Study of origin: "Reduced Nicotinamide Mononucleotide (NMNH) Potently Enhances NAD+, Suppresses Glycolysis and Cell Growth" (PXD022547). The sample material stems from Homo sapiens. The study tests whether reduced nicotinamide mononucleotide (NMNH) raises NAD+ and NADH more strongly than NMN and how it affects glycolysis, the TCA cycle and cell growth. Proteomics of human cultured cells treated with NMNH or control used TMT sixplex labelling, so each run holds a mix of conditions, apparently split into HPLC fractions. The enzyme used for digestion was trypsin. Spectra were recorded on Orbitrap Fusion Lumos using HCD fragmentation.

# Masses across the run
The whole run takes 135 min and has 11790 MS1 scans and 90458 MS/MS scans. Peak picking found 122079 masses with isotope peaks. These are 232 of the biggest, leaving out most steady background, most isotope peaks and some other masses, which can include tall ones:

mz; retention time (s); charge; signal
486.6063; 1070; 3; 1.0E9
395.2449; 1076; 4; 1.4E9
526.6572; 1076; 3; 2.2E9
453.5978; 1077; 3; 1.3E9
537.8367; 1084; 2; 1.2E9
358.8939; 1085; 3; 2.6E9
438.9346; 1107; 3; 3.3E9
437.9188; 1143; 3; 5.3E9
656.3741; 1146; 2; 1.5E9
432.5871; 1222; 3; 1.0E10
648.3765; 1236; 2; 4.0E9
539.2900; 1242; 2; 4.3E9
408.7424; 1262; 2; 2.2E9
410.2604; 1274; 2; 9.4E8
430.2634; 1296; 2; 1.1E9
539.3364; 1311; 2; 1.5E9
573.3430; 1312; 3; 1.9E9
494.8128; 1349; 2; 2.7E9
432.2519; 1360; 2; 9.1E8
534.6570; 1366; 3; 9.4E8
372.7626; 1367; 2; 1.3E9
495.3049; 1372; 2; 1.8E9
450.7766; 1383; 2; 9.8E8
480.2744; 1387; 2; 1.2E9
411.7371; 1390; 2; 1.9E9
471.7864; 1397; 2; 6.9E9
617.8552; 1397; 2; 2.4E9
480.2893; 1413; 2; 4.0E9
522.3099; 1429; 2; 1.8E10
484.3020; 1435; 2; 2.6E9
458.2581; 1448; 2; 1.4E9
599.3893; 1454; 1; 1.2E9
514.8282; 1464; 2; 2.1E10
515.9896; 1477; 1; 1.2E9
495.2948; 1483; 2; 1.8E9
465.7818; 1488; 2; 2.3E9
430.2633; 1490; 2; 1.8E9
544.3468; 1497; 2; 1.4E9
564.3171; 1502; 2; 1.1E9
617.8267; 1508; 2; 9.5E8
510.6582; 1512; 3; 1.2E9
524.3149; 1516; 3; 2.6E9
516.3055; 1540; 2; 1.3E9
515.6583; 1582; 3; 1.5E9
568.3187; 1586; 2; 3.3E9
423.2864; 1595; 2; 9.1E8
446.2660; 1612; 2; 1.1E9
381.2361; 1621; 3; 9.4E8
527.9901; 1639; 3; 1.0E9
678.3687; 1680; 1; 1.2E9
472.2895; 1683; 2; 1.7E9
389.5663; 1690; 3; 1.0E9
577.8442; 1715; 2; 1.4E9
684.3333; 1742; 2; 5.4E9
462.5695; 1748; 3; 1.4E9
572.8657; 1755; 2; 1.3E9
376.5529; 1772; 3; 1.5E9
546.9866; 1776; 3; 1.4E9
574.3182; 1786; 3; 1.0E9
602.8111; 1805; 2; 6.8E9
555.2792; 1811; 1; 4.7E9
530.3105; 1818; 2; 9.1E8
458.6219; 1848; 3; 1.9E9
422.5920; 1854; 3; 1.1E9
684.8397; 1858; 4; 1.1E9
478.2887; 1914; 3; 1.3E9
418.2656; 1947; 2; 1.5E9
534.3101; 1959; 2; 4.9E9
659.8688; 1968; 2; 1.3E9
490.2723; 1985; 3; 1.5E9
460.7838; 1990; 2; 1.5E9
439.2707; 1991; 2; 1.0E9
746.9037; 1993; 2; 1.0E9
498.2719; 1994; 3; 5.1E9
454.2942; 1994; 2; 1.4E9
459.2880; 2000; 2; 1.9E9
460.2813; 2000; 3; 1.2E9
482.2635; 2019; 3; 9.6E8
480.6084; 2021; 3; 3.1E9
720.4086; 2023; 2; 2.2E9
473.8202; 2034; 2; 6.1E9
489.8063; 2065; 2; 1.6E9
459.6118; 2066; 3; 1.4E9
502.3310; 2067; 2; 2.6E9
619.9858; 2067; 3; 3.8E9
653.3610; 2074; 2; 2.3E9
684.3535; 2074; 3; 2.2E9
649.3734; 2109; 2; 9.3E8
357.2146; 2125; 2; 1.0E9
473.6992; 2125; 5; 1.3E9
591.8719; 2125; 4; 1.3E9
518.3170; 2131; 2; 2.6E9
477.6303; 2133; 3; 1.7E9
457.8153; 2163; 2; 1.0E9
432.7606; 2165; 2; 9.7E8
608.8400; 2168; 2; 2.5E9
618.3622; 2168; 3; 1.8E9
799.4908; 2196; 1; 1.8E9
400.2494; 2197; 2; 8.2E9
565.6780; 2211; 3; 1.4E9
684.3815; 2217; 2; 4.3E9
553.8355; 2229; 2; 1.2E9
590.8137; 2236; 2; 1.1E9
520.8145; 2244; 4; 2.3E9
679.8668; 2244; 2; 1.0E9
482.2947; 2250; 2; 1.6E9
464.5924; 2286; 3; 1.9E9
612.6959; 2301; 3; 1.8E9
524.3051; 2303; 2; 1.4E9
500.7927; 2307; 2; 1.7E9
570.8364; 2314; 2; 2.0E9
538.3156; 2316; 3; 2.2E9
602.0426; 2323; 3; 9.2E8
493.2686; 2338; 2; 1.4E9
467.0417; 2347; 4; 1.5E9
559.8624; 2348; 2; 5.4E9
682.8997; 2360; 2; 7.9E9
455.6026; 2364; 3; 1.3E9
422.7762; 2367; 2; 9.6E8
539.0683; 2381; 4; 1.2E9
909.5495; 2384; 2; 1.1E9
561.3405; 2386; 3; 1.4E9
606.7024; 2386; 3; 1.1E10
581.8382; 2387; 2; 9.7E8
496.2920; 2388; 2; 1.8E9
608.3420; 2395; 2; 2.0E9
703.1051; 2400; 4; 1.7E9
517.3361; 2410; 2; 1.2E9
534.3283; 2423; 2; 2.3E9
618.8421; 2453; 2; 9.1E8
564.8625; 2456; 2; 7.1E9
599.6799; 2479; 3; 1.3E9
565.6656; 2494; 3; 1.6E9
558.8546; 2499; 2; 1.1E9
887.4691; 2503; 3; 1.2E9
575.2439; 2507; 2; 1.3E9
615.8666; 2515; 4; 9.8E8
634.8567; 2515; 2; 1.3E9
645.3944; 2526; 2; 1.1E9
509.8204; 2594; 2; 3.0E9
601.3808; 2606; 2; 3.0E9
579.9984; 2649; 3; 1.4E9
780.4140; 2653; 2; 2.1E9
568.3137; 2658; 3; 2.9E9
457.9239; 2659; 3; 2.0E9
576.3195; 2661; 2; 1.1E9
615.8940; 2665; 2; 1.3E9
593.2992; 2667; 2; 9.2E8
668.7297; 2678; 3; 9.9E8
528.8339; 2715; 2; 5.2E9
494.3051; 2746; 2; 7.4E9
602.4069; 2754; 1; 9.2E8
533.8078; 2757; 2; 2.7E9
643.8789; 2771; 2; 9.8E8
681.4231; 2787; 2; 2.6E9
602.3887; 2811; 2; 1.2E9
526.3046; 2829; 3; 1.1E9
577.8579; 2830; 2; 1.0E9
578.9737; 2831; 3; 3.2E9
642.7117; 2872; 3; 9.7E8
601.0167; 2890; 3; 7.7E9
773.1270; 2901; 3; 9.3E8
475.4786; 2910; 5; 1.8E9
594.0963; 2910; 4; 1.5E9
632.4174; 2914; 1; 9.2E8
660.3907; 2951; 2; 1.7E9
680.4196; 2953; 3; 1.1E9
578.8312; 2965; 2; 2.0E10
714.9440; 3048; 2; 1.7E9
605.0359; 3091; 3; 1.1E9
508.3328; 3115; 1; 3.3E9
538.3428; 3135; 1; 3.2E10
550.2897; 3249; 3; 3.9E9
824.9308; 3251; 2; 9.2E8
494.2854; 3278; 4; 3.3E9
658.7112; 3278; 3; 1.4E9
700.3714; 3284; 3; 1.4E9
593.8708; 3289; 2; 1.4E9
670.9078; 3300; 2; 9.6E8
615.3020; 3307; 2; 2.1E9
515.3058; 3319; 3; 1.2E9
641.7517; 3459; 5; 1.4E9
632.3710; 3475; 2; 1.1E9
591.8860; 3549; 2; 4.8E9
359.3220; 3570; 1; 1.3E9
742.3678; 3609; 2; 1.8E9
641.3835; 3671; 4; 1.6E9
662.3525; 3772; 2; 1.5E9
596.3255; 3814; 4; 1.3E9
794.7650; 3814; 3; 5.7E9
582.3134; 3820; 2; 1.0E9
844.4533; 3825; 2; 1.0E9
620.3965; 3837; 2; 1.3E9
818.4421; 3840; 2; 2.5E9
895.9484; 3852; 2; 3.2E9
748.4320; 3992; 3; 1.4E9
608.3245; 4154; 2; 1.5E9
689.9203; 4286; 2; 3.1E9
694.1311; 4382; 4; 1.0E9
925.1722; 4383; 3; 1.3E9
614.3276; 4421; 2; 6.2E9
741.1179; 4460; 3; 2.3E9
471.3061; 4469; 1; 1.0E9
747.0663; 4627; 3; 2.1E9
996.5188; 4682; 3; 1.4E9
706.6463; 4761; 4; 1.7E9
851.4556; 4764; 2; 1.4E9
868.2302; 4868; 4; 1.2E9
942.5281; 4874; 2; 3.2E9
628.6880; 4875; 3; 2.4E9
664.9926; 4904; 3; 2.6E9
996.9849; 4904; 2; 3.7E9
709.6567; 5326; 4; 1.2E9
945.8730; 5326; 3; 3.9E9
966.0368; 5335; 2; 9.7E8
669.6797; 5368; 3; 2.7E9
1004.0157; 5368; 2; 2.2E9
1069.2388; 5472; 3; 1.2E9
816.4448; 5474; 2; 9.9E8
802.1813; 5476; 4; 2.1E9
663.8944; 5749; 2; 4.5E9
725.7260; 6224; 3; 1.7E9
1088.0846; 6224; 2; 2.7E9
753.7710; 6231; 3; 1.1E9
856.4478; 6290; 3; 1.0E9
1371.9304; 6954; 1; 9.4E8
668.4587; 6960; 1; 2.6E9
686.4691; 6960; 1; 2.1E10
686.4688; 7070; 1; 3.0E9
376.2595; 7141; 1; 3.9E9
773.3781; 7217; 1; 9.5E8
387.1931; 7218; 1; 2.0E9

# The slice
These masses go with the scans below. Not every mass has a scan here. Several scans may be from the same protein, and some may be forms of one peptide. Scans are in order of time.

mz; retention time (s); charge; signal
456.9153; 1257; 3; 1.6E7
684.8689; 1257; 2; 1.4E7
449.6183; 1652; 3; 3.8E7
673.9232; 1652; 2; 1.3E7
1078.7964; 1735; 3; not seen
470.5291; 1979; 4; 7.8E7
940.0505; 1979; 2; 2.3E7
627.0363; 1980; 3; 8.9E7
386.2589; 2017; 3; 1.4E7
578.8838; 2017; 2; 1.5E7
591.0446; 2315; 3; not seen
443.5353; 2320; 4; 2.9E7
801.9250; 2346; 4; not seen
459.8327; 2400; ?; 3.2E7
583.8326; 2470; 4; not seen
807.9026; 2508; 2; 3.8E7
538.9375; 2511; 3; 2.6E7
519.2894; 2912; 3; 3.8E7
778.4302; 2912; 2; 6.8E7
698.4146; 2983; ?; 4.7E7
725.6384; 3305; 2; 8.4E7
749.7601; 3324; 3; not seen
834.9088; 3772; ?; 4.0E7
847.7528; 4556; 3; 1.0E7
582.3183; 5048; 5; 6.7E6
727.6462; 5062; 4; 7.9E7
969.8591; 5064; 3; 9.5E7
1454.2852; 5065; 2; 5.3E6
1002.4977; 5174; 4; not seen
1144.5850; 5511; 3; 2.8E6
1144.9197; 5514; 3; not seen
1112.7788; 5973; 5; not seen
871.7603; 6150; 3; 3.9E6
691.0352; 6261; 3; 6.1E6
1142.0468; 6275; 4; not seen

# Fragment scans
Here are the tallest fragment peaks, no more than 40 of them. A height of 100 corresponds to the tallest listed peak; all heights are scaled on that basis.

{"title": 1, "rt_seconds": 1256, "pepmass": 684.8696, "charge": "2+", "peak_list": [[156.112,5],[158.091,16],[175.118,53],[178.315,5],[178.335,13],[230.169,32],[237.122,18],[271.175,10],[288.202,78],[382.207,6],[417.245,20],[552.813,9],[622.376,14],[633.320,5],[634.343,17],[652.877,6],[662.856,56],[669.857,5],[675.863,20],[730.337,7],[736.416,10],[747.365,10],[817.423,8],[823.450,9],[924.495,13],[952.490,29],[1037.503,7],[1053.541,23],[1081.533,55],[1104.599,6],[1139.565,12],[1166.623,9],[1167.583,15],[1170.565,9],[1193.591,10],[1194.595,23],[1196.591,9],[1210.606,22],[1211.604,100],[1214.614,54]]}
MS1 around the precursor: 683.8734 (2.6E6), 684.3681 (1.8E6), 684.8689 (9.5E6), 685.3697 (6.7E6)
Best hit: TYK[TMT6plex]NSEELR
Match confidence: 0.99
Annotation: 288.202 (y2), 1081.533 (b7), 175.118 (y1), 230.169 (whole tag), 952.490 (b6), 1053.541 (a7), 675.863 (prec-H2O 2+), 417.245 (y3), 237.122 (a2), 634.343 (y8 2+), 158.091 (y1-NH3), 622.376 (b3), 924.495 (a6), 736.416 (b4), 271.175 (y2-NH3), 747.365 (y6), 552.813 (y7 2+), 823.450 (b5), 730.337 (y6-NH3), 633.320 (y5)

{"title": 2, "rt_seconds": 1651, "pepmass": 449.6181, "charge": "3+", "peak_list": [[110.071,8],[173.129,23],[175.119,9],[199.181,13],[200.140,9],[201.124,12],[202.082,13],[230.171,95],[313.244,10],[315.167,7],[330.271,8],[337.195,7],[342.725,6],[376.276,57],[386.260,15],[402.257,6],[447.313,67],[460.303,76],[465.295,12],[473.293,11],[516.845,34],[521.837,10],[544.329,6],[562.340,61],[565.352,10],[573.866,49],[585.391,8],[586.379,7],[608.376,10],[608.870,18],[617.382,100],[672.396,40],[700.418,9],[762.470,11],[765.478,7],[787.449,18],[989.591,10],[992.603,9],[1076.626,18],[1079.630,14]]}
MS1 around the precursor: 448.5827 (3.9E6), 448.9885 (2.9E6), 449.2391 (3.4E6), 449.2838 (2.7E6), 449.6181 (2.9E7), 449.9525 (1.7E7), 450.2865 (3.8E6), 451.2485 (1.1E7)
Best hit: ISNLK[TMT6plex]DAK[TMT6plex]
Match confidence: 0.99
Annotation: 617.382 (y7 2+), 230.171 (whole tag), 460.303 (y4 2+), 447.313 (y2), 562.340 (y3), 376.276 (y1), 573.866 (y6 2+), 516.845 (y5 2+), 173.129 (a2), 608.870 (y7-NH3 2+), 202.082 (internal-SN), 201.124 (b2), 473.293 (internal-K[TMT6plex]D), 608.376 (y7-H2O 2+), 565.352 (y6-NH3 2+), 700.418 (internal-NLK[TMT6plex]D), 585.391 (internal-NLK[TMT6plex]), 315.167 (b3), 586.379 (internal-LK[TMT6plex]D), 544.329 (y3-H2O)

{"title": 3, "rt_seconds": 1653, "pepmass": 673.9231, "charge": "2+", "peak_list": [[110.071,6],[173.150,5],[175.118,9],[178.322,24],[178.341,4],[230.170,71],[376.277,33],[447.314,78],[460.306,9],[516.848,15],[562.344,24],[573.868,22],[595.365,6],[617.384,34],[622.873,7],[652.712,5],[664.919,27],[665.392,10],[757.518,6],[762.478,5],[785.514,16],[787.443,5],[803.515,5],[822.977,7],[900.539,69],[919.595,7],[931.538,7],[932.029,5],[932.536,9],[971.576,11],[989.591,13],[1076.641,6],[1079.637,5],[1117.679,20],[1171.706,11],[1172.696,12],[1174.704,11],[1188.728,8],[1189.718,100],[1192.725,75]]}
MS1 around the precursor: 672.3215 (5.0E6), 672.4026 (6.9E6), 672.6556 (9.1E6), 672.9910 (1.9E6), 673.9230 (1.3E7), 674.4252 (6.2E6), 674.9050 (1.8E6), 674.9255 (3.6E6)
Same neutral mass as scan 2, in a different charge state and at about the same time. The peaks in common include scan 2's y1, y2, y3, y4 2+, y5 2+, y6 2+ and y7 2+.
Best hit: ISNLK[TMT6plex]DAK[TMT6plex]
Match confidence: 0.99
Annotation: 447.314 (y2), 230.170 (whole tag), 900.539 (b6), 617.384 (y7 2+), 376.277 (y1), 664.919 (prec-H2O 2+), 562.344 (y3), 573.868 (y6 2+), 785.514 (b5), 516.848 (y5 2+), 971.576 (b7), 460.306 (y4 2+), 919.595 (y4), 757.518 (a5)

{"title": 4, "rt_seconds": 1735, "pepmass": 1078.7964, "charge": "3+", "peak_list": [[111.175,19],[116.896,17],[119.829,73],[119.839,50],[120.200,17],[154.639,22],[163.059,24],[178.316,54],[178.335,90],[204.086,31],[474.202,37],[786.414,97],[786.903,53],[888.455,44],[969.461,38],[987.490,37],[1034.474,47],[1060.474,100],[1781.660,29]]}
Best hit: unknown

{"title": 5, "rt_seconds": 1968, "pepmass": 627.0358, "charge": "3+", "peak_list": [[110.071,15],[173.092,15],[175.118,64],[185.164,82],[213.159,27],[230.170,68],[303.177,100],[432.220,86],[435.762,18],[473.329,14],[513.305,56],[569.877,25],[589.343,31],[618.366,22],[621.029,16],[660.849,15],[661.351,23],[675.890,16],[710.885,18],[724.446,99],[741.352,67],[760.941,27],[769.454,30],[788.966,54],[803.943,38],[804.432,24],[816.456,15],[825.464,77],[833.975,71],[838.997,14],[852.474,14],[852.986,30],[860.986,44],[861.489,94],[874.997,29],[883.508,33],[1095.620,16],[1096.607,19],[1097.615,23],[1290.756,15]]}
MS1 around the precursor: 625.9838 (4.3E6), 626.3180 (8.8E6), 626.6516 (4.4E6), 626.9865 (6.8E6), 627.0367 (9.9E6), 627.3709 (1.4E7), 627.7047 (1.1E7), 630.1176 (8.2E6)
Best hit: IVEGILK[TMT6plex]RPPDEQR
Match confidence: 0.99
Annotation: 303.177 (y2), 724.446 (b11 2+), 432.220 (y3), 185.164 (a2), 825.464 (y12-NH3 2+), 833.975 (y12 2+), 230.170 (whole tag), 741.352 (y6), 175.118 (y1), 513.305 (y11 3+), 788.966 (b12 2+), 883.508 (y13 2+), 589.343 (y13 3+), 769.454 (y11 2+), 874.997 (y13-NH3 2+), 213.159 (b2), 760.941 (y11-NH3 2+), 569.877 (b8 2+), 675.890 (y9-NH3 2+), 621.029 (prec-H2O 3+)

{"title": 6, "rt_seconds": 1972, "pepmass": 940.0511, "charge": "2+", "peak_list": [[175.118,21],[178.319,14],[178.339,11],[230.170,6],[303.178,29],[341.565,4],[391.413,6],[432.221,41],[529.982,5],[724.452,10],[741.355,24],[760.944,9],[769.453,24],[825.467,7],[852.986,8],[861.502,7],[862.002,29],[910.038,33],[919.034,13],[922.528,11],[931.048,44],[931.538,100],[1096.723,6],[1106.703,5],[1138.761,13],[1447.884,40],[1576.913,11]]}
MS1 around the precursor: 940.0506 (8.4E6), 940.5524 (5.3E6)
The same neutral mass as scan 5, in a different charge state and at about the same time. Shared peaks include that scan's b11 2+, y1, y2, y3, y6 and y11 2+.
Best hit: IVEGILK[TMT6plex]RPPDEQR
Match confidence: 0.80
Annotation: 931.538 (prec-NH3 2+), 931.048 (prec-H2O 2+), 432.221 (y3), 1447.884 (b11), 303.178 (y2), 741.355 (y6), 769.453 (y11 2+), 175.118 (y1), 1138.761 (b8), 1576.913 (b12), 724.452 (b11 2+), 760.944 (y11-NH3 2+), 852.986 (b13 2+), 825.467 (y12-NH3 2+), 230.170 (whole tag)

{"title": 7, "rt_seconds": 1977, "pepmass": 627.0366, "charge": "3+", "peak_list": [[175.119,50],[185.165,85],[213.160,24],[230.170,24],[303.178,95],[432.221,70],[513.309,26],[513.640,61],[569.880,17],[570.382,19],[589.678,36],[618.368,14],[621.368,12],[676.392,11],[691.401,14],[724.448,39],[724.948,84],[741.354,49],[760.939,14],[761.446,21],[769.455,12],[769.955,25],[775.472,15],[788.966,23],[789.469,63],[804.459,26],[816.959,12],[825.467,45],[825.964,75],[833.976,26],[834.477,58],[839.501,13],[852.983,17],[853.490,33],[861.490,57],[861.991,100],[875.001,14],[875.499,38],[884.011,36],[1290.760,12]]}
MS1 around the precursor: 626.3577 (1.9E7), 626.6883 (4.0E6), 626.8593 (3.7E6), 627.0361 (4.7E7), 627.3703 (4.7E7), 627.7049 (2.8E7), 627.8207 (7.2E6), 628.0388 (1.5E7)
Same precursor as scan 5 and at about the same time. Shared peaks include that scan's b12 2+, y1, y2, y3, y6, y11 2+, y11 3+ and y12 2+.
Best hit: IVEGILK[TMT6plex]RPPDEQR
Match confidence: 0.85
Annotation: 303.178 (y2), 185.165 (a2), 825.964 (y12-NH3 2+ isotope), 432.221 (y3), 175.119 (y1), 741.354 (y6), 825.467 (y12-NH3 2+), 724.448 (b11 2+), 833.976 (y12 2+), 513.309 (y11 3+), 230.170 (whole tag), 213.160 (b2), 788.966 (b12 2+), 761.446 (y11-NH3 2+ isotope), 570.382 (b8 2+ isotope), 569.880 (b8 2+), 760.939 (y11-NH3 2+), 875.001 (y13-NH3 2+), 621.368 (prec-NH3 3+), 769.455 (y11 2+)

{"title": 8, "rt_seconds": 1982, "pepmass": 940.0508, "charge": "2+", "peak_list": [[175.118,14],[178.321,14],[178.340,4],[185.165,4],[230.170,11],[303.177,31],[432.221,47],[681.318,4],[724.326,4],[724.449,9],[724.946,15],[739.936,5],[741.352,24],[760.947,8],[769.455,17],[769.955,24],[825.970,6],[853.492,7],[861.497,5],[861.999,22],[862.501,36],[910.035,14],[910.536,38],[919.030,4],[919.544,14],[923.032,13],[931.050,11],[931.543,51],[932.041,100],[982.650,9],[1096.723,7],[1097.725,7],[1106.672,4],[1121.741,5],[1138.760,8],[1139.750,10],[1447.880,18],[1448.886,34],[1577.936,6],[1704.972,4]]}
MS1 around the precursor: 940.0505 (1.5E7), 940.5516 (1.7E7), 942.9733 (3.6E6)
Same neutral mass as scan 7, in a different charge state and at about the same time. Recurring here: that scan's b11 2+, y1, y2, y3, y6 and y11 2+.
Best hit: IVEGILK[TMT6plex]RPPDEQR
Match confidence: 0.90
Annotation: 932.041 (prec-NH3 2+ isotope), 931.543 (prec-NH3 2+), 432.221 (y3), 303.177 (y2), 741.352 (y6), 769.955 (y11 2+ isotope), 1447.880 (b11), 769.455 (y11 2+), 724.946 (b11 2+ isotope), 175.118 (y1), 230.170 (whole tag), 931.050 (prec-H2O 2+), 724.449 (b11 2+), 982.650 (b7), 760.947 (y11-NH3 2+), 1138.760 (b8), 185.165 (a2), 724.326 (y6-NH3), 1704.972 (b13)

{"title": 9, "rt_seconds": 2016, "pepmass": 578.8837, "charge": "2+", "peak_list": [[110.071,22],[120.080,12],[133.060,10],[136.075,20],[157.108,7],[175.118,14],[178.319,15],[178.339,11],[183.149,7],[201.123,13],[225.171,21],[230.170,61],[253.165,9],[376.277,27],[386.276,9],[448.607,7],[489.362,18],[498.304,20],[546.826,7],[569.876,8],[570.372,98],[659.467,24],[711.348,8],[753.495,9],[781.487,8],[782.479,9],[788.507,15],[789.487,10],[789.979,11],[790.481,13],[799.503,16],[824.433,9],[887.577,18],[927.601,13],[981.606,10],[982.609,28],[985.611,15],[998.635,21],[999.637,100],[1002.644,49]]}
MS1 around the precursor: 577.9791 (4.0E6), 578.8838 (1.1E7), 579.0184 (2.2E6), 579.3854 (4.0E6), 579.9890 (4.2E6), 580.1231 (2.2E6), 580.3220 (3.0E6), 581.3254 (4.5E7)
Best hit: RIVEGILK[TMT6plex]
Match confidence: 0.99
Annotation: 570.372 (prec-NH3 2+), 230.170 (whole tag), 376.277 (y1), 659.467 (y4), 498.304 (b4), 887.577 (y6), 489.362 (y2), 788.507 (y5), 253.165 (b2-NH3), 753.495 (a7), 569.876 (prec-H2O 2+), 781.487 (b7)

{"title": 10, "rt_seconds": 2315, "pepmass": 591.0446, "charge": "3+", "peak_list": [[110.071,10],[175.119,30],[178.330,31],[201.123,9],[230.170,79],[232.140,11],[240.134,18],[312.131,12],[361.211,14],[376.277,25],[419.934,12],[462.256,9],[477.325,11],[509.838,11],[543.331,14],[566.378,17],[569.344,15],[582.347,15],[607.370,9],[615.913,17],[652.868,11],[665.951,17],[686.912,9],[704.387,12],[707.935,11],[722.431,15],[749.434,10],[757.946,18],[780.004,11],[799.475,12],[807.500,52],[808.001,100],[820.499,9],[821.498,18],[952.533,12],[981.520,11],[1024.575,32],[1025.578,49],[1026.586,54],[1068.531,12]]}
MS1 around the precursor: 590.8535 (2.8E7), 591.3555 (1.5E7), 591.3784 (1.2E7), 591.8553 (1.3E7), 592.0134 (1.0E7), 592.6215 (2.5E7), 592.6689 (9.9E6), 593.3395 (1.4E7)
Best hit: GRDIVVLGVEK[TMT6plex]K[TMT6plex]
Match confidence: 0.85
Annotation: 230.170 (whole tag), 376.277 (y1), 615.913 (y7 2+), 566.378 (y6 2+), 312.131 (b3-NH3), 509.838 (y5 2+)

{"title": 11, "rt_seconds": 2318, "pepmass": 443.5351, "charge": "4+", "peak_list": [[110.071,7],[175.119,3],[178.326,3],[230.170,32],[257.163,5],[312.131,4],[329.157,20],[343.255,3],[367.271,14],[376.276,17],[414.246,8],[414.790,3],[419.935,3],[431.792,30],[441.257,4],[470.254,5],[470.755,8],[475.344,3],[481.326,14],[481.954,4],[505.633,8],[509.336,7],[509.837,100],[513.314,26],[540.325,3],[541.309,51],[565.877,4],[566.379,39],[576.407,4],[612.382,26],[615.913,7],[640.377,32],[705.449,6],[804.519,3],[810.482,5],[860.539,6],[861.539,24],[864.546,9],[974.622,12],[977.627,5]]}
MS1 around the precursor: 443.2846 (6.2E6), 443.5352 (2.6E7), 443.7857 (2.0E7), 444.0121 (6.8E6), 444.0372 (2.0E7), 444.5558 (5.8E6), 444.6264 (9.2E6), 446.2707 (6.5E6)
Same neutral mass as scan 10, in a different charge state and at about the same time. Recurring here: that scan's y1, y5 2+, y6 2+ and y7 2+.
Best hit: GRDIVVLGVEK[TMT6plex]K[TMT6plex]
Match confidence: 0.99
Annotation: 509.837 (y5 2+), 541.309 (b5), 566.379 (y6 2+), 640.377 (b6), 230.170 (whole tag), 431.792 (y3 2+), 612.382 (a6), 513.314 (a5), 329.157 (b3), 376.276 (y1), 367.271 (y2 2+), 481.326 (y4 2+), 615.913 (y7 2+), 810.482 (b8), 312.131 (b3-NH3)

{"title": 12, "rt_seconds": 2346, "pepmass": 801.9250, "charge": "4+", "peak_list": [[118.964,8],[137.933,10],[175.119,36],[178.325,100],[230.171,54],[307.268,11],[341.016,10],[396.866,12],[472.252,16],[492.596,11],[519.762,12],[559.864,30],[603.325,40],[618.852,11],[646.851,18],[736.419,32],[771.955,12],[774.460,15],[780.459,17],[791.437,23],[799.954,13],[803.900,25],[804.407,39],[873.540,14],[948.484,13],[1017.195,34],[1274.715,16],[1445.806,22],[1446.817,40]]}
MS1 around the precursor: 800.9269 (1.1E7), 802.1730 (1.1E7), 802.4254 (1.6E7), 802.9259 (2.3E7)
Best hit: [TMT6plex]-EK[TMT6plex]GSETDSAQDQPVK[TMT6plex]MNSLPAER
Match confidence: 0.90
Annotation: 230.171 (whole tag), 603.325 (b7 2+), 804.407 (b11 2+ isotope), 175.119 (y1), 803.900 (b11 2+), 791.437 (y12-NH3 2+), 646.851 (b8 2+), 472.252 (y4), 1274.715 (y9), 948.484 (y15-NH3 2+), 799.954 (y12 2+)

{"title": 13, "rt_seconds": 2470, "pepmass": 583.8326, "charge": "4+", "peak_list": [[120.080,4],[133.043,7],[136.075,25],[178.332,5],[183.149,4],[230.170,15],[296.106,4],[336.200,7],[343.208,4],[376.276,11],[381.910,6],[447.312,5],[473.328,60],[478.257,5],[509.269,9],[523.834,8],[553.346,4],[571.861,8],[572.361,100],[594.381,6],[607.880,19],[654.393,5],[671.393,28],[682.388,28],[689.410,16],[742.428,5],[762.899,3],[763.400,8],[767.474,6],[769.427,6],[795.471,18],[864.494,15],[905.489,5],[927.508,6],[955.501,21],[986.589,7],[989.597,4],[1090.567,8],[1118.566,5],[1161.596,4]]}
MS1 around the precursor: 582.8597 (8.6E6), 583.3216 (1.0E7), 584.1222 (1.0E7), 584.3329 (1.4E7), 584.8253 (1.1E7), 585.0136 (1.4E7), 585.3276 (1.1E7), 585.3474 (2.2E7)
Best hit: VSRPLELC[Carbamidomethyl]YAPTK[TMT6plex]DPK[TMT6plex]
Match confidence: 0.99
Annotation: 572.361 (y6 2+), 473.328 (y2), 682.388 (b6), 671.393 (internal-PTK[TMT6plex]D), 136.075 (imm(Y)), 955.501 (b8), 607.880 (y7 2+), 795.471 (b7), 689.410 (y8 2+), 230.170 (whole tag), 376.276 (y1), 1090.567 (a9), 523.834 (y5 2+), 133.043 (imm(C(cam))), 927.508 (a8), 769.427 (y9 2+), 767.474 (a7), 381.910 (y6 3+), 478.257 (b8 2+), 654.393 (a6), 1118.566 (b9), 553.346 (b5), 343.208 (b3)

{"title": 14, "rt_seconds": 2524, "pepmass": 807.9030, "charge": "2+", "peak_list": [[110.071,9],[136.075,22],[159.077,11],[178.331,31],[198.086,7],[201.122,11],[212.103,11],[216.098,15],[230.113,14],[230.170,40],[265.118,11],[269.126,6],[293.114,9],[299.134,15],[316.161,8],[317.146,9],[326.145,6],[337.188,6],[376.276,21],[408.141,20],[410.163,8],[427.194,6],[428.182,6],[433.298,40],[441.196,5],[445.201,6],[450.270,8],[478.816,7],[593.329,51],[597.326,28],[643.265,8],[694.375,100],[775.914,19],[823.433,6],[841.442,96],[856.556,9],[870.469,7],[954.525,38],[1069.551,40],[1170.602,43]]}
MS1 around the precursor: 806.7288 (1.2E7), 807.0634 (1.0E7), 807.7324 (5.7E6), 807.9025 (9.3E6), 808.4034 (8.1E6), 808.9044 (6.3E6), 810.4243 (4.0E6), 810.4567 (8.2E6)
Best hit: TGGTQTDLFTC[Carbamidomethyl]GK[TMT6plex]
Match confidence: 0.99
Annotation: 694.375 (y4), 841.442 (y5), 593.329 (y3), 1170.602 (y8), 433.298 (y2), 230.170 (whole tag), 1069.551 (y7), 954.525 (y6), 376.276 (y1), 216.098 (b3), 299.134 (b4-H2O), 230.113 (internal-TQ), 159.077 (b2), 212.103 (internal-TQ-H2O), 317.146 (b4), 643.265 (b7-H2O), 198.086 (b3-H2O), 428.182 (b5-NH3), 427.194 (b5-H2O), 823.433 (y5-H2O), 445.201 (b5)

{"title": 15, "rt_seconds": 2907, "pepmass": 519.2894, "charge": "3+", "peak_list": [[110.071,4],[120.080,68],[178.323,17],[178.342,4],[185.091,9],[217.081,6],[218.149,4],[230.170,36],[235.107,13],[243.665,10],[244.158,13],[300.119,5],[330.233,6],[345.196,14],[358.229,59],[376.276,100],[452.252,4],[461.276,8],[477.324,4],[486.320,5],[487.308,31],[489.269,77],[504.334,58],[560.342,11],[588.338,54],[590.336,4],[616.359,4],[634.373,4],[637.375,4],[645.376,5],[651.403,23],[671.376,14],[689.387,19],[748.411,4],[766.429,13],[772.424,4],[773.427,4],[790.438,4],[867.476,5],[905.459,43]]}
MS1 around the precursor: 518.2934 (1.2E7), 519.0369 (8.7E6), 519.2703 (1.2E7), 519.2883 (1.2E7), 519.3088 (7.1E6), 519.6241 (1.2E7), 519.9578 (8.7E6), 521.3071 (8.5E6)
Best hit: [TMT6plex]-QMVTTDFQK[TMT6plex]
Match confidence: 0.99
Annotation: 376.276 (y1), 489.269 (b2), 120.080 (imm(F)), 358.229 (b1), 504.334 (y2), 588.338 (b3), 905.459 (b6), 230.170 (whole tag), 487.308 (y2-NH3), 651.403 (y3), 689.387 (b4), 671.376 (b4-H2O), 766.429 (y4), 244.158 (y2-NH3 2+), 560.342 (a3), 461.276 (a2), 330.233 (a1), 217.081 (internal-TD), 486.320 (y2-H2O), 867.476 (y5), 790.438 (b5), 773.427 (b5-H2O isotope), 772.424 (b5-H2O), 634.373 (y3-NH3)

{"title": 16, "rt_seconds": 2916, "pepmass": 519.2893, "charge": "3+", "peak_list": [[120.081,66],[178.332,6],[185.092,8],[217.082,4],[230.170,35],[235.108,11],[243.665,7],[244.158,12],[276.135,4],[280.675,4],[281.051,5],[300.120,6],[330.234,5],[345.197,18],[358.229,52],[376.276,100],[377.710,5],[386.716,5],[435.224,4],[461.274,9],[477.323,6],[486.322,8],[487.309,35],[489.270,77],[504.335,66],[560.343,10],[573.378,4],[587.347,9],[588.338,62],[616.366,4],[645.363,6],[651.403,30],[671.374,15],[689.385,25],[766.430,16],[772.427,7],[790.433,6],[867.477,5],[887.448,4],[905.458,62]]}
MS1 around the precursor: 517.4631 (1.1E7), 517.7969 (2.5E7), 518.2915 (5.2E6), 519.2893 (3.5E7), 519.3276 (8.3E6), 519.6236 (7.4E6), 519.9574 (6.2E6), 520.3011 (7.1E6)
The same precursor as scan 15 and at about the same time. The peaks in common include scan 15's b4, b5, b6, y1, y2, y3, y4 and y5.
Best hit: [TMT6plex]-QMVTTDFQK[TMT6plex]
Match confidence: 0.99
Annotation: 376.276 (y1), 489.270 (b2), 120.081 (imm(F)), 504.335 (y2), 905.458 (b6), 588.338 (b3), 358.229 (b1), 487.309 (y2-NH3), 230.170 (whole tag), 651.403 (y3), 689.385 (b4), 766.430 (y4), 671.374 (b4-H2O), 244.158 (y2-NH3 2+), 560.343 (a3), 461.274 (a2), 486.322 (y2-H2O), 772.427 (b5-H2O), 790.433 (b5), 330.234 (a1), 867.477 (y5), 887.448 (b6-H2O), 276.135 (internal-FQ), 217.082 (internal-TD)

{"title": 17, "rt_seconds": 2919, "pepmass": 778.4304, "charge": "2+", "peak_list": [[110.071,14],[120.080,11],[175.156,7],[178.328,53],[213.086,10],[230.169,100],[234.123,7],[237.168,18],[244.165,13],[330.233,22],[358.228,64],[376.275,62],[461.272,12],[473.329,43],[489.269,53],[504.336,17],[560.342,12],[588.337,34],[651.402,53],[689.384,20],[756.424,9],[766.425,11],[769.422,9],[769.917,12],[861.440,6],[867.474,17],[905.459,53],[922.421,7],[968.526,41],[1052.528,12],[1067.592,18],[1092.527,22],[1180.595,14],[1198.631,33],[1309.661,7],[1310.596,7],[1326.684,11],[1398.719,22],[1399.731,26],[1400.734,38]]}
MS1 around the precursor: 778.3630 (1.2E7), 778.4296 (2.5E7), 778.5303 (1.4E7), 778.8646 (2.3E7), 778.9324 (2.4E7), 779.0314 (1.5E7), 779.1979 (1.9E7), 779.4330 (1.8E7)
The same neutral mass as scan 15, in a different charge state and at about the same time. Recurring here: that scan's b3, b4, b6, y1, y2, y3, y4 and y5.
Best hit: [TMT6plex]-QMVTTDFQK[TMT6plex]
Match confidence: 0.99
Annotation: 230.169 (whole tag), 358.228 (b1), 376.275 (y1), 489.269 (b2), 905.459 (b6), 651.402 (y3), 968.526 (y6), 588.337 (b3), 1198.631 (y8), 330.233 (a1), 689.384 (b4), 1067.592 (y7), 504.336 (y2), 867.474 (y5), 1180.595 (b8), 461.272 (a2), 769.917 (prec-NH3 2+), 1052.528 (b7), 560.342 (a3), 120.080 (imm(F)), 766.425 (y4), 769.422 (prec-H2O 2+)

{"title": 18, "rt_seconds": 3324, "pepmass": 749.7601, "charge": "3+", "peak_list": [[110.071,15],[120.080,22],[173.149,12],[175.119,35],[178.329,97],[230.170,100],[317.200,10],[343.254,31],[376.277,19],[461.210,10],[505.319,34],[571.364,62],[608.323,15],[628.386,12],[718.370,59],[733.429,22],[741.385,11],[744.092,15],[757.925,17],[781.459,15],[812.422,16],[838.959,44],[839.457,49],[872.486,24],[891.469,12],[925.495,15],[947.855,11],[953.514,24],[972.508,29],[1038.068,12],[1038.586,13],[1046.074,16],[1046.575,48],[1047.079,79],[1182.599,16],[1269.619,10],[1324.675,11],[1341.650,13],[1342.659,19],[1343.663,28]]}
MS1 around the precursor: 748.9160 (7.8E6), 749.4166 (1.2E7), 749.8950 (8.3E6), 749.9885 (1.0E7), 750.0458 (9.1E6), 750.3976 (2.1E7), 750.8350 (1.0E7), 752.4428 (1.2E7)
Best hit: [TMT6plex]-LLDGPSTEK[TMT6plex]DLDEK[TMT6plex]
Match confidence: 0.90
Annotation: 230.170 (whole tag), 571.364 (b3), 839.457 (y11 2+ isotope), 838.959 (y11 2+), 505.319 (y2), 343.254 (b1), 733.429 (y4), 376.277 (y1), 757.925 (b10 2+), 744.092 (prec-NH3 3+), 628.386 (b4)
Likely co-fragmented peptide: [TMT6plex]-SYQFGIIGNDR [z=2] - 175.119 (y1), 461.210 (y4), 608.323 (b3), 891.469 (y8), 925.495 (b6), 1038.586 (b7), 1324.675 (b10)

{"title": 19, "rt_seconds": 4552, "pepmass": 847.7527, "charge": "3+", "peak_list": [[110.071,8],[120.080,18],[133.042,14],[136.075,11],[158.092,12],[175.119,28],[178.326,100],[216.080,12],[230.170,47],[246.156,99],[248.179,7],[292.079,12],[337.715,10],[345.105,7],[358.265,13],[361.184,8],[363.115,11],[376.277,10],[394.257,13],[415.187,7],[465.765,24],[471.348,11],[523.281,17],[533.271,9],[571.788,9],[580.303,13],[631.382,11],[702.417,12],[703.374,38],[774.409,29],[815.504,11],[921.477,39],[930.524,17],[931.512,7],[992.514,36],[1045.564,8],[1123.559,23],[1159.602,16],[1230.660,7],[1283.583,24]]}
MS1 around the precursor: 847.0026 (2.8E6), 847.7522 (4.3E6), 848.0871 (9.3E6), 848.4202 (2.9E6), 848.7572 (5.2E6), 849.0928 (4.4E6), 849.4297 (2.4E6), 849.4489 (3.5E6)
Best hit: [TMT6plex]-KIC[Carbamidomethyl]ALDDNVC[Carbamidomethyl]MAFAGLTADAR
Match confidence: 0.85
Competing matches: K[TMT6plex]IC[Carbamidomethyl]ALDDNVC[Carbamidomethyl]MAFAGLTADAR (prob. 0.10)
Annotation (first sequence): 246.156 (y2), 230.170 (whole tag), 921.477 (y9), 703.374 (y7), 992.514 (y10), 774.409 (y8), 175.119 (y1), 465.765 (b6 2+), 1283.583 (y12), 1123.559 (y11), 120.080 (imm(F)), 523.281 (b7 2+), 930.524 (b6), 1159.602 (b8), 133.042 (imm(C(cam))), 358.265 (b1), 580.303 (b8 2+), 292.079 (internal-C[Carbamidomethyl]M), 702.417 (b4), 158.092 (y1-NH3), 363.115 (internal-C[Carbamidomethyl]MA), 471.348 (b2), 815.504 (b5), 631.382 (b3), 571.788 (b8-NH3 2+), 533.271 (y5), 1045.564 (b7), 361.184 (y3), 415.187 (y4-NH3), 345.105 (internal-DDN)

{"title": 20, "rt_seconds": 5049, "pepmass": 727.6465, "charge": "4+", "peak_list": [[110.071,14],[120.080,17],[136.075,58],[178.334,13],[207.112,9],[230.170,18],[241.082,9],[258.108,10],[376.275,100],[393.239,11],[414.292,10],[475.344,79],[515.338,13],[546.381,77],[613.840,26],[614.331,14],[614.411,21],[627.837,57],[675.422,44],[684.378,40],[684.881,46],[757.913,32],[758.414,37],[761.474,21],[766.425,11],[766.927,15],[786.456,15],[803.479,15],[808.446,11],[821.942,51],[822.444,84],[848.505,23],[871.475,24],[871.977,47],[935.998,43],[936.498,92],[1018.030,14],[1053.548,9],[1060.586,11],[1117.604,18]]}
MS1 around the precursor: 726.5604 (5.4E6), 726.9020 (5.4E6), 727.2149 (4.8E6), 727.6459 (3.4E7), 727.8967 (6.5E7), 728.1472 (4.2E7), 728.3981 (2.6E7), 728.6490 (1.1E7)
Best hit: [TMT6plex]-AITVFSPDGHLFQVEYAQEAVK[TMT6plex]
Match confidence: 0.99
Annotation: 376.275 (y1), 936.498 (b15 2+ isotope), 822.444 (b13 2+ isotope), 475.344 (y2), 546.381 (y3), 136.075 (imm(Y)), 627.837 (b10 2+), 821.942 (b13 2+), 871.977 (b14 2+ isotope), 684.881 (b11 2+ isotope), 675.422 (y4), 935.998 (b15 2+), 684.378 (b11 2+), 758.414 (b12 2+ isotope), 757.913 (b12 2+), 871.475 (b14 2+), 848.505 (b6), 614.411 (b4), 761.474 (b5), 1117.604 (b9), 230.170 (whole tag), 120.080 (imm(F)), 803.479 (y5), 786.456 (y5-NH3), 110.071 (imm(H)), 515.338 (b3), 393.239 (y5-H2O 2+), 1060.586 (b8), 258.108 (internal-QE), 414.292 (b2)

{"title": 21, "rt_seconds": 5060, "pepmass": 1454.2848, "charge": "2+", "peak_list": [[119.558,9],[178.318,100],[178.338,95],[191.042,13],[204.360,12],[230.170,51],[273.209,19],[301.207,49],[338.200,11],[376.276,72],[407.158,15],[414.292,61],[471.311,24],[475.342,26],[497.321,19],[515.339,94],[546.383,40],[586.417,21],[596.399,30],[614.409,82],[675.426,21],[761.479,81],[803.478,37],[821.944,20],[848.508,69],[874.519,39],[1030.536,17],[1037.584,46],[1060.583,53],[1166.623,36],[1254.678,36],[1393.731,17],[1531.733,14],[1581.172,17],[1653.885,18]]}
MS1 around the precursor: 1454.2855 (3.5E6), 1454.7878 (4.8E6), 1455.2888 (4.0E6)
Same neutral mass as scan 20, at another charge and at about the same time. The peaks in common include that scan's b6, b8, b13 2+, y1, y2, y3, y4 and y5.
Best hit: [TMT6plex]-AITVFSPDGHLFQVEYAQEAVK[TMT6plex]
Match confidence: 0.99
Annotation: 515.339 (b3), 614.409 (b4), 761.479 (b5), 376.276 (y1), 848.508 (b6), 414.292 (b2), 1060.583 (b8), 230.170 (whole tag), 301.207 (b1), 1037.584 (y7), 546.383 (y3), 874.519 (y6), 803.478 (y5), 1254.678 (b10), 1166.623 (y8), 596.399 (b4-H2O), 475.342 (y2), 675.426 (y4), 586.417 (a4), 821.944 (b13 2+), 497.321 (b3-H2O), 273.209 (a1), 1653.885 (y12), 1030.536 (y16 2+), 1393.731 (y10)

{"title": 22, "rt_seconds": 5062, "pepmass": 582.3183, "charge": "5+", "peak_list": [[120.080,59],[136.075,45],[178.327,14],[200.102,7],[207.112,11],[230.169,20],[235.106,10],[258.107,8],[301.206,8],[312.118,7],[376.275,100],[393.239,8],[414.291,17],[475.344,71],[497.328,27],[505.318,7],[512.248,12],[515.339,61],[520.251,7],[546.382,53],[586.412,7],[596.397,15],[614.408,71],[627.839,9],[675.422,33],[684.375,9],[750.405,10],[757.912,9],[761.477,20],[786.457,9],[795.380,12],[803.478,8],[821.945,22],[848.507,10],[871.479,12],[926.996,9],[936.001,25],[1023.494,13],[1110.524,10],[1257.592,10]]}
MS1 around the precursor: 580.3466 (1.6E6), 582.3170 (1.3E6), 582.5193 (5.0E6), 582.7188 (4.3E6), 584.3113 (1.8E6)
Same neutral mass as scan 21, in a different charge state and at about the same time. The peaks in common include that scan's b5, b6, b13 2+, y1, y2, y3, y4 and y5.
Best hit: [TMT6plex]-AITVFSPDGHLFQVEYAQEAVK[TMT6plex]
Match confidence: 0.99
Annotation: 376.275 (y1), 475.344 (y2), 614.408 (b4), 515.339 (b3), 120.080 (imm(F)), 546.382 (y3), 136.075 (imm(Y)), 675.422 (y4), 497.328 (b3-H2O), 936.001 (b15 2+), 821.945 (b13 2+), 761.477 (b5), 230.169 (whole tag), 414.291 (b2), 596.397 (b4-H2O), 871.479 (b14 2+), 207.112 (internal-FS-CO), 235.106 (internal-FS), 848.507 (b6), 684.375 (b11 2+), 786.457 (y5-NH3), 757.912 (b12 2+), 627.839 (b10 2+), 926.996 (b15-H2O 2+), 301.206 (b1), 803.478 (y5), 393.239 (y5-H2O 2+), 258.107 (internal-QE), 586.412 (a4), 200.102 (internal-AQ), 520.251 (internal-PDGHL)

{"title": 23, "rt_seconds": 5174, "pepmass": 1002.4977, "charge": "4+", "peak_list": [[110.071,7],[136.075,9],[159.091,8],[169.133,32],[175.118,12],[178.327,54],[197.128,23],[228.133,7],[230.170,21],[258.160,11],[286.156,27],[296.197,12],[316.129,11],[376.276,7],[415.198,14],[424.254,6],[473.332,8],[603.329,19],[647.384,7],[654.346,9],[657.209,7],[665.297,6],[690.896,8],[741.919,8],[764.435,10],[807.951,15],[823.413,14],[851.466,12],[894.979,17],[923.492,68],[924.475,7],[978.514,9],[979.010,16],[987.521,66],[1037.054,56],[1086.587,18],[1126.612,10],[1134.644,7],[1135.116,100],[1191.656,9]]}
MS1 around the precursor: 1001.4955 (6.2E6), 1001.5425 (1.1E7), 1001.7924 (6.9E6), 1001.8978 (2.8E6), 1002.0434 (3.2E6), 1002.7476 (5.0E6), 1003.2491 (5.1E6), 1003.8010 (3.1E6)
Best hit: VWEYSSSIQNSDNDLPVVQGSSSFSLK[TMT6plex]GYPSLMR
Match confidence: 0.99
Annotation: 1135.116 (y19 2+), 923.492 (y15 2+), 987.521 (y16 2+), 1037.054 (y17 2+), 169.133 (internal-PV-CO), 286.156 (b2), 197.128 (internal-PV), 230.170 (whole tag), 603.329 (y5), 1086.587 (y18 2+), 894.979 (y14 2+), 979.010 (y16-NH3 2+), 807.951 (y12 2+), 823.413 (y7), 415.198 (b3), 851.466 (y13 2+), 296.197 (internal-PVV), 175.118 (y1), 258.160 (a2), 316.129 (internal-WE), 1126.612 (y19-NH3 2+), 764.435 (y11 2+), 978.514 (y16-H2O 2+), 136.075 (imm(Y)), 1191.656 (y20 2+), 159.091 (imm(W)), 690.896 (y10 2+), 647.384 (y9 2+), 228.133 (internal-VQ), 665.297 (b5), 424.254 (internal-PVVQ)

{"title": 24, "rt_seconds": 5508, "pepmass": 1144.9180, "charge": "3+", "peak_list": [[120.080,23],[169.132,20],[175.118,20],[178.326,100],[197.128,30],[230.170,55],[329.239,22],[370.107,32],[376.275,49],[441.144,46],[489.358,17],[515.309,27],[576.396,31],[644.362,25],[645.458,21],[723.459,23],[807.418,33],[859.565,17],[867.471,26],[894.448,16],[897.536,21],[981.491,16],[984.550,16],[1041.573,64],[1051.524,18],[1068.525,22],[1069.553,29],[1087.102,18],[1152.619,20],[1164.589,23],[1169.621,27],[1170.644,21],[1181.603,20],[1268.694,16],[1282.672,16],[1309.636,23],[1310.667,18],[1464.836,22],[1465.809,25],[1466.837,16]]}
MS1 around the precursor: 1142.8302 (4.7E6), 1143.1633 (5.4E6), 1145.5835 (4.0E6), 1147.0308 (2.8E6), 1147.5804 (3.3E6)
Best hit: [TMT6plex]-VWEYSSSIQNSDNDLPVVQGSSSFSLK[TMT6plex] as its M+1 isotope
Match confidence: 0.98
Annotation: 1041.573 (y8), 230.170 (whole tag), 376.275 (y1), 807.418 (b4), 576.396 (y3), 197.128 (internal-PV), 1169.621 (y9), 515.309 (b2), 644.362 (b3), 723.459 (y4), 120.080 (imm(F)), 1464.836 (y12), 1068.525 (b7), 329.239 (b1), 897.536 (y6), 169.132 (internal-PV-CO), 1152.619 (y9-NH3), 1181.603 (b8), 489.358 (y2), 1268.694 (y10), 981.491 (b6), 984.550 (y7), 894.448 (b5)

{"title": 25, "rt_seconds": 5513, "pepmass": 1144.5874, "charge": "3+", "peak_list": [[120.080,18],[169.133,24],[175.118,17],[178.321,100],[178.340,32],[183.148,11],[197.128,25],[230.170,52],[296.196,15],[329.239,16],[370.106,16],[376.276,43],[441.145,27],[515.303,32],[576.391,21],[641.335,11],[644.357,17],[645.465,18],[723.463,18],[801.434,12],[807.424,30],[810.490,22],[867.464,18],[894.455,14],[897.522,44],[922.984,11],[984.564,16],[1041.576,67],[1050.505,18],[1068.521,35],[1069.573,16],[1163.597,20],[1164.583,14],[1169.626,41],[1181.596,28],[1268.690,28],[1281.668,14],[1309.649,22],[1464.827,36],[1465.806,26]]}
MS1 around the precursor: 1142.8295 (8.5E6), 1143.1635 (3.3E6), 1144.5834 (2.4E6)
Best hit: [TMT6plex]-VWEYSSSIQNSDNDLPVVQGSSSFSLK[TMT6plex]
Match confidence: 0.99
Annotation: 1041.576 (y8), 230.170 (whole tag), 897.522 (y6), 376.276 (y1), 1169.626 (y9), 1464.827 (y12), 1068.521 (b7), 807.424 (b4), 1268.690 (y10), 1181.596 (b8), 197.128 (internal-PV), 169.133 (internal-PV-CO), 1309.649 (b9), 810.490 (y5), 576.391 (y3), 1163.597 (b8-H2O), 1050.505 (b7-H2O), 723.463 (y4), 120.080 (imm(F)), 644.357 (b3), 984.564 (y7), 329.239 (b1), 296.196 (internal-PVV), 1281.668 (a9), 894.455 (b5)

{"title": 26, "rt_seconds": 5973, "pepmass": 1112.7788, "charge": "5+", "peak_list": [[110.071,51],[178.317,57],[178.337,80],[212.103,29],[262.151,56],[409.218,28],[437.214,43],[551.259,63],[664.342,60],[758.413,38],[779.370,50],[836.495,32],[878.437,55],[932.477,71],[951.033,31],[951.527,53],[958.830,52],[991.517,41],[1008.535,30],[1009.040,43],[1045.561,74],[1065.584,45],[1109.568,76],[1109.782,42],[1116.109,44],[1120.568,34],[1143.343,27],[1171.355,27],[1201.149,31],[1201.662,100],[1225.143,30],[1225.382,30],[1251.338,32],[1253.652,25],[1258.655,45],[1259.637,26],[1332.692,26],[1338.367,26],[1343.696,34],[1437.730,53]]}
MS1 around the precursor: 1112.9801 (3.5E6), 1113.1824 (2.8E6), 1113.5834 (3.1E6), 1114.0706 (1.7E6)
Best hit: unassigned

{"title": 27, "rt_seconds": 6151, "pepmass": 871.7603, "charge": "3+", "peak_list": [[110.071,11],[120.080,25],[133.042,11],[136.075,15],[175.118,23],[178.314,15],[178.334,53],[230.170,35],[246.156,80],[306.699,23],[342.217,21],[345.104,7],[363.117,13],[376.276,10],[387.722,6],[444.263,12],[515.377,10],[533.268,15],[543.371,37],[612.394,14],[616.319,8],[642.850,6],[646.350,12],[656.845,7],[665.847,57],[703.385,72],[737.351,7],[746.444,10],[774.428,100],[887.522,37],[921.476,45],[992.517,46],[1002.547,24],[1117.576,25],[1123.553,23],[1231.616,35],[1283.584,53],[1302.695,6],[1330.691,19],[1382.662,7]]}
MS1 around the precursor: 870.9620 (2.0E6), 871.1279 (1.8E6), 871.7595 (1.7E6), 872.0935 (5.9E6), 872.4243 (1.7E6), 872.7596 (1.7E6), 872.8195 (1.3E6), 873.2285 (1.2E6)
Compared with scan 19, the neutral mass is about 72.02 Da heavier. Shared peaks include that scan's y1, y2, y5, y9, y10, y11 and y12. Shifted by that mass: that scan's b2 to 543.371, b5 to 887.522, b6 to 1002.547, b7 to 1117.576, b8 to 1231.616.
Best hit: [TMT6plex]-K[Lactyl]IC[Carbamidomethyl]ALDDNVC[Carbamidomethyl]MAFAGLTADAR
Match confidence: 0.75
Annotation: 246.156 (y2), 665.847 (b9 2+), 1283.584 (y12), 992.517 (y10), 921.476 (y9), 887.522 (b5), 543.371 (b2), 1231.616 (b8), 230.170 (whole tag), 120.080 (imm(F)), 1117.576 (b7), 1002.547 (b6), 1123.553 (y11), 175.118 (y1), 1330.691 (b9), 533.268 (y5), 363.117 (internal-C[Carbamidomethyl]MA), 444.263 (b5 2+), 646.350 (y6), 133.042 (imm(C(cam))), 515.377 (a2), 656.845 (b9-H2O 2+), 737.351 (b10-NH3 2+), 1382.662 (y13), 345.104 (internal-DDN), 387.722 (b4 2+), 1302.695 (a9)

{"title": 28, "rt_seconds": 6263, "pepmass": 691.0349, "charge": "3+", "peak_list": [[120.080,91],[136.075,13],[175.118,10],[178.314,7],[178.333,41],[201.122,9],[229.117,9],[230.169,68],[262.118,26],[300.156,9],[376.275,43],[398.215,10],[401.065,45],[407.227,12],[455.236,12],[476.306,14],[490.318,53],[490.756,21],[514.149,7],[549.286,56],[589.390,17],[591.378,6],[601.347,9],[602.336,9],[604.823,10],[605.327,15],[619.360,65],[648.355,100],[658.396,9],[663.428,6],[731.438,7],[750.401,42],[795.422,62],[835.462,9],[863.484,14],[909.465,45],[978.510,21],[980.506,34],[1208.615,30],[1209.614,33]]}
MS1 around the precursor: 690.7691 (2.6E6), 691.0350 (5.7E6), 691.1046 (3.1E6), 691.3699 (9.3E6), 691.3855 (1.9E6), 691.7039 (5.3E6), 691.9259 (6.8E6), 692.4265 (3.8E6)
Best hit: [TMT6plex]-GFDVFNALDLMENK[TMT6plex]
Match confidence: 0.99
Annotation: 648.355 (b4), 120.080 (imm(F)), 230.169 (whole tag), 619.360 (y3), 795.422 (b5), 549.286 (b3), 490.318 (y2), 909.465 (b6), 376.275 (y1), 750.401 (y4), 980.506 (b7), 1209.614 (b9 isotope), 1208.615 (b9), 262.118 (internal-FN), 978.510 (y6), 863.484 (y5), 201.122 (internal-LD-CO), 229.117 (internal-LD), 602.336 (y3-NH3), 601.347 (y3-H2O), 300.156 (internal-ALD)

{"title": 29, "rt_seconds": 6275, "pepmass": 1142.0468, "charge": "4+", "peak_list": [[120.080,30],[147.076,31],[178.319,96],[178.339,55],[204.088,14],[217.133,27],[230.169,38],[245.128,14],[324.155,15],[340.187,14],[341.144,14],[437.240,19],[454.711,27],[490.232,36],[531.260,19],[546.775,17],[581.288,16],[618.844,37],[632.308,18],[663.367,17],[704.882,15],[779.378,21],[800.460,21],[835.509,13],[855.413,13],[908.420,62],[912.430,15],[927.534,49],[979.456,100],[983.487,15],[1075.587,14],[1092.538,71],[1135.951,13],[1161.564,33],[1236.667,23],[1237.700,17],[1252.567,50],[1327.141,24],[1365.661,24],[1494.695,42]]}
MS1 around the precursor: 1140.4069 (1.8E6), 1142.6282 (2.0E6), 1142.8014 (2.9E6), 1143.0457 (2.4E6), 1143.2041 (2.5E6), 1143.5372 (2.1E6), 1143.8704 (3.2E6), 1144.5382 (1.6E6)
Best hit: [TMT6plex]-ADDTFEALC[Carbamidomethyl]IEPFSSPPELPDVMK[TMT6plex]PQDSGSSANEQAVQ
Match confidence: 0.90
Annotation: 979.456 (b7), 1092.538 (b8), 908.420 (b6), 1252.567 (b9), 1494.695 (b11), 230.169 (whole tag), 147.076 (y1), 120.080 (imm(F)), 217.133 (internal-PF-CO), 1365.661 (b10), 1327.141 (y23 2+), 779.378 (b5), 437.240 (internal-PPEL), 531.260 (b3), 632.308 (b4), 324.155 (internal-PPE), 340.187 (internal-IEP), 341.144 (internal-PQD), 245.128 (internal-PF)

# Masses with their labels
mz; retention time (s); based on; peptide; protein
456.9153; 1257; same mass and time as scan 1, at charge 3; TYK[TMT6plex]NSEELR; PSMF1
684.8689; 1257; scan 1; TYK[TMT6plex]NSEELR; PSMF1
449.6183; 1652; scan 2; ISNLK[TMT6plex]DAK[TMT6plex]; TCEA1 (or a close relative)
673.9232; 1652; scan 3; ISNLK[TMT6plex]DAK[TMT6plex]; TCEA1 (or a close relative)
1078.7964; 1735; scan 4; unlabelled; -
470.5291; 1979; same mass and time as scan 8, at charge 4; IVEGILK[TMT6plex]RPPDEQR; ELOB
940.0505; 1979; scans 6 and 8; IVEGILK[TMT6plex]RPPDEQR; ELOB
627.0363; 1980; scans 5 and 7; IVEGILK[TMT6plex]RPPDEQR; ELOB
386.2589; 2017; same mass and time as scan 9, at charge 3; RIVEGILK[TMT6plex]; ELOB
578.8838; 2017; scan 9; RIVEGILK[TMT6plex]; ELOB
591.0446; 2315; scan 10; GRDIVVLGVEK[TMT6plex]K[TMT6plex]; PSMA7
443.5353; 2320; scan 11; GRDIVVLGVEK[TMT6plex]K[TMT6plex]; PSMA7
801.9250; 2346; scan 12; [TMT6plex]-EK[TMT6plex]GSETDSAQDQPVK[TMT6plex]MNSLPAER; NMT1
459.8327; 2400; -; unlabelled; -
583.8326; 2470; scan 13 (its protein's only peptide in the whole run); VSRPLELC[Carbamidomethyl]YAPTK[TMT6plex]DPK[TMT6plex]; RING1 (rests on one peptide)
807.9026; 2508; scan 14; TGGTQTDLFTC[Carbamidomethyl]GK[TMT6plex]; TCEA1 (or a close relative)
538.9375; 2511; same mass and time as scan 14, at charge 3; TGGTQTDLFTC[Carbamidomethyl]GK[TMT6plex]; TCEA1 (or a close relative)
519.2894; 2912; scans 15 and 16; [TMT6plex]-QMVTTDFQK[TMT6plex]; PSMB3
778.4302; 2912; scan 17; [TMT6plex]-QMVTTDFQK[TMT6plex]; PSMB3
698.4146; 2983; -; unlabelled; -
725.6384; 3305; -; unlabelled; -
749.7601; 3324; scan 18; [TMT6plex]-LLDGPSTEK[TMT6plex]DLDEK[TMT6plex]; TCEA1
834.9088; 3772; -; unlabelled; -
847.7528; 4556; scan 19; [TMT6plex]-KIC[Carbamidomethyl]ALDDNVC[Carbamidomethyl]MAFAGLTADAR (site uncertain); PSMA7
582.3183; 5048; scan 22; [TMT6plex]-AITVFSPDGHLFQVEYAQEAVK[TMT6plex]; PSMA7 (or a close relative)
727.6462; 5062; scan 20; [TMT6plex]-AITVFSPDGHLFQVEYAQEAVK[TMT6plex]; PSMA7 (or a close relative)
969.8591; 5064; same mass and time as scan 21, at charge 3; [TMT6plex]-AITVFSPDGHLFQVEYAQEAVK[TMT6plex]; PSMA7 (or a close relative)
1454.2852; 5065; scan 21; [TMT6plex]-AITVFSPDGHLFQVEYAQEAVK[TMT6plex]; PSMA7 (or a close relative)
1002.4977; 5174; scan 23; VWEYSSSIQNSDNDLPVVQGSSSFSLK[TMT6plex]GYPSLMR; TRIM29
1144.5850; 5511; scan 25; [TMT6plex]-VWEYSSSIQNSDNDLPVVQGSSSFSLK[TMT6plex]; TRIM29
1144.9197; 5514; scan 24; [TMT6plex]-VWEYSSSIQNSDNDLPVVQGSSSFSLK[TMT6plex] as its M+1 isotope; TRIM29
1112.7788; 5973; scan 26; unlabelled; -
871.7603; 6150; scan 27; [TMT6plex]-K[Lactyl]IC[Carbamidomethyl]ALDDNVC[Carbamidomethyl]MAFAGLTADAR (uncertain); PSMA7, if the peptide is right
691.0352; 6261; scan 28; [TMT6plex]-GFDVFNALDLMENK[TMT6plex]; NMT1 (or a close relative)
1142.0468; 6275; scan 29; [TMT6plex]-ADDTFEALC[Carbamidomethyl]IEPFSSPPELPDVMK[TMT6plex]PQDSGSSANEQAVQ; ELOB

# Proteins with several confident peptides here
- Scans 2, 3, 14 and 18: 3 peptides of Transcription elongation factor A protein 1 (TCEA1, P23193). These scans cover residues 76-89, 195-202 and 253-265 of its 301 residues. 2 of the peptides could also come from a close relative.
- Scans 5, 7, 8, 9 and 29: 3 peptides of Elongin-B (ELOB, Q15370). These scans cover residues 29-43 and 81-118 of its 118 residues. Scan 6 may belong here too.
- Scans 10, 11, 19, 20, 21 and 22: 3 peptides of Proteasome subunit alpha type-7 (PSMA7, O14818). These scans cover residues 6-27, 37-48 and 61-81 of its 248 residues. 1 of the peptides could also come from a close relative. Scan 27 may belong here too.
- Scans 12 and 28: 2 peptides of Glycylpeptide N-tetradecanoyltransferase 1 (NMT1, P30419). These scans cover residues 66-88 and 446-459 of its 496 residues. 1 of the peptides could also come from a close relative.
- Scans 23, 24 and 25: 2 peptides of Tripartite motif-containing protein 29 (TRIM29, Q14134). These scans cover residues 516-549 of its 588 residues.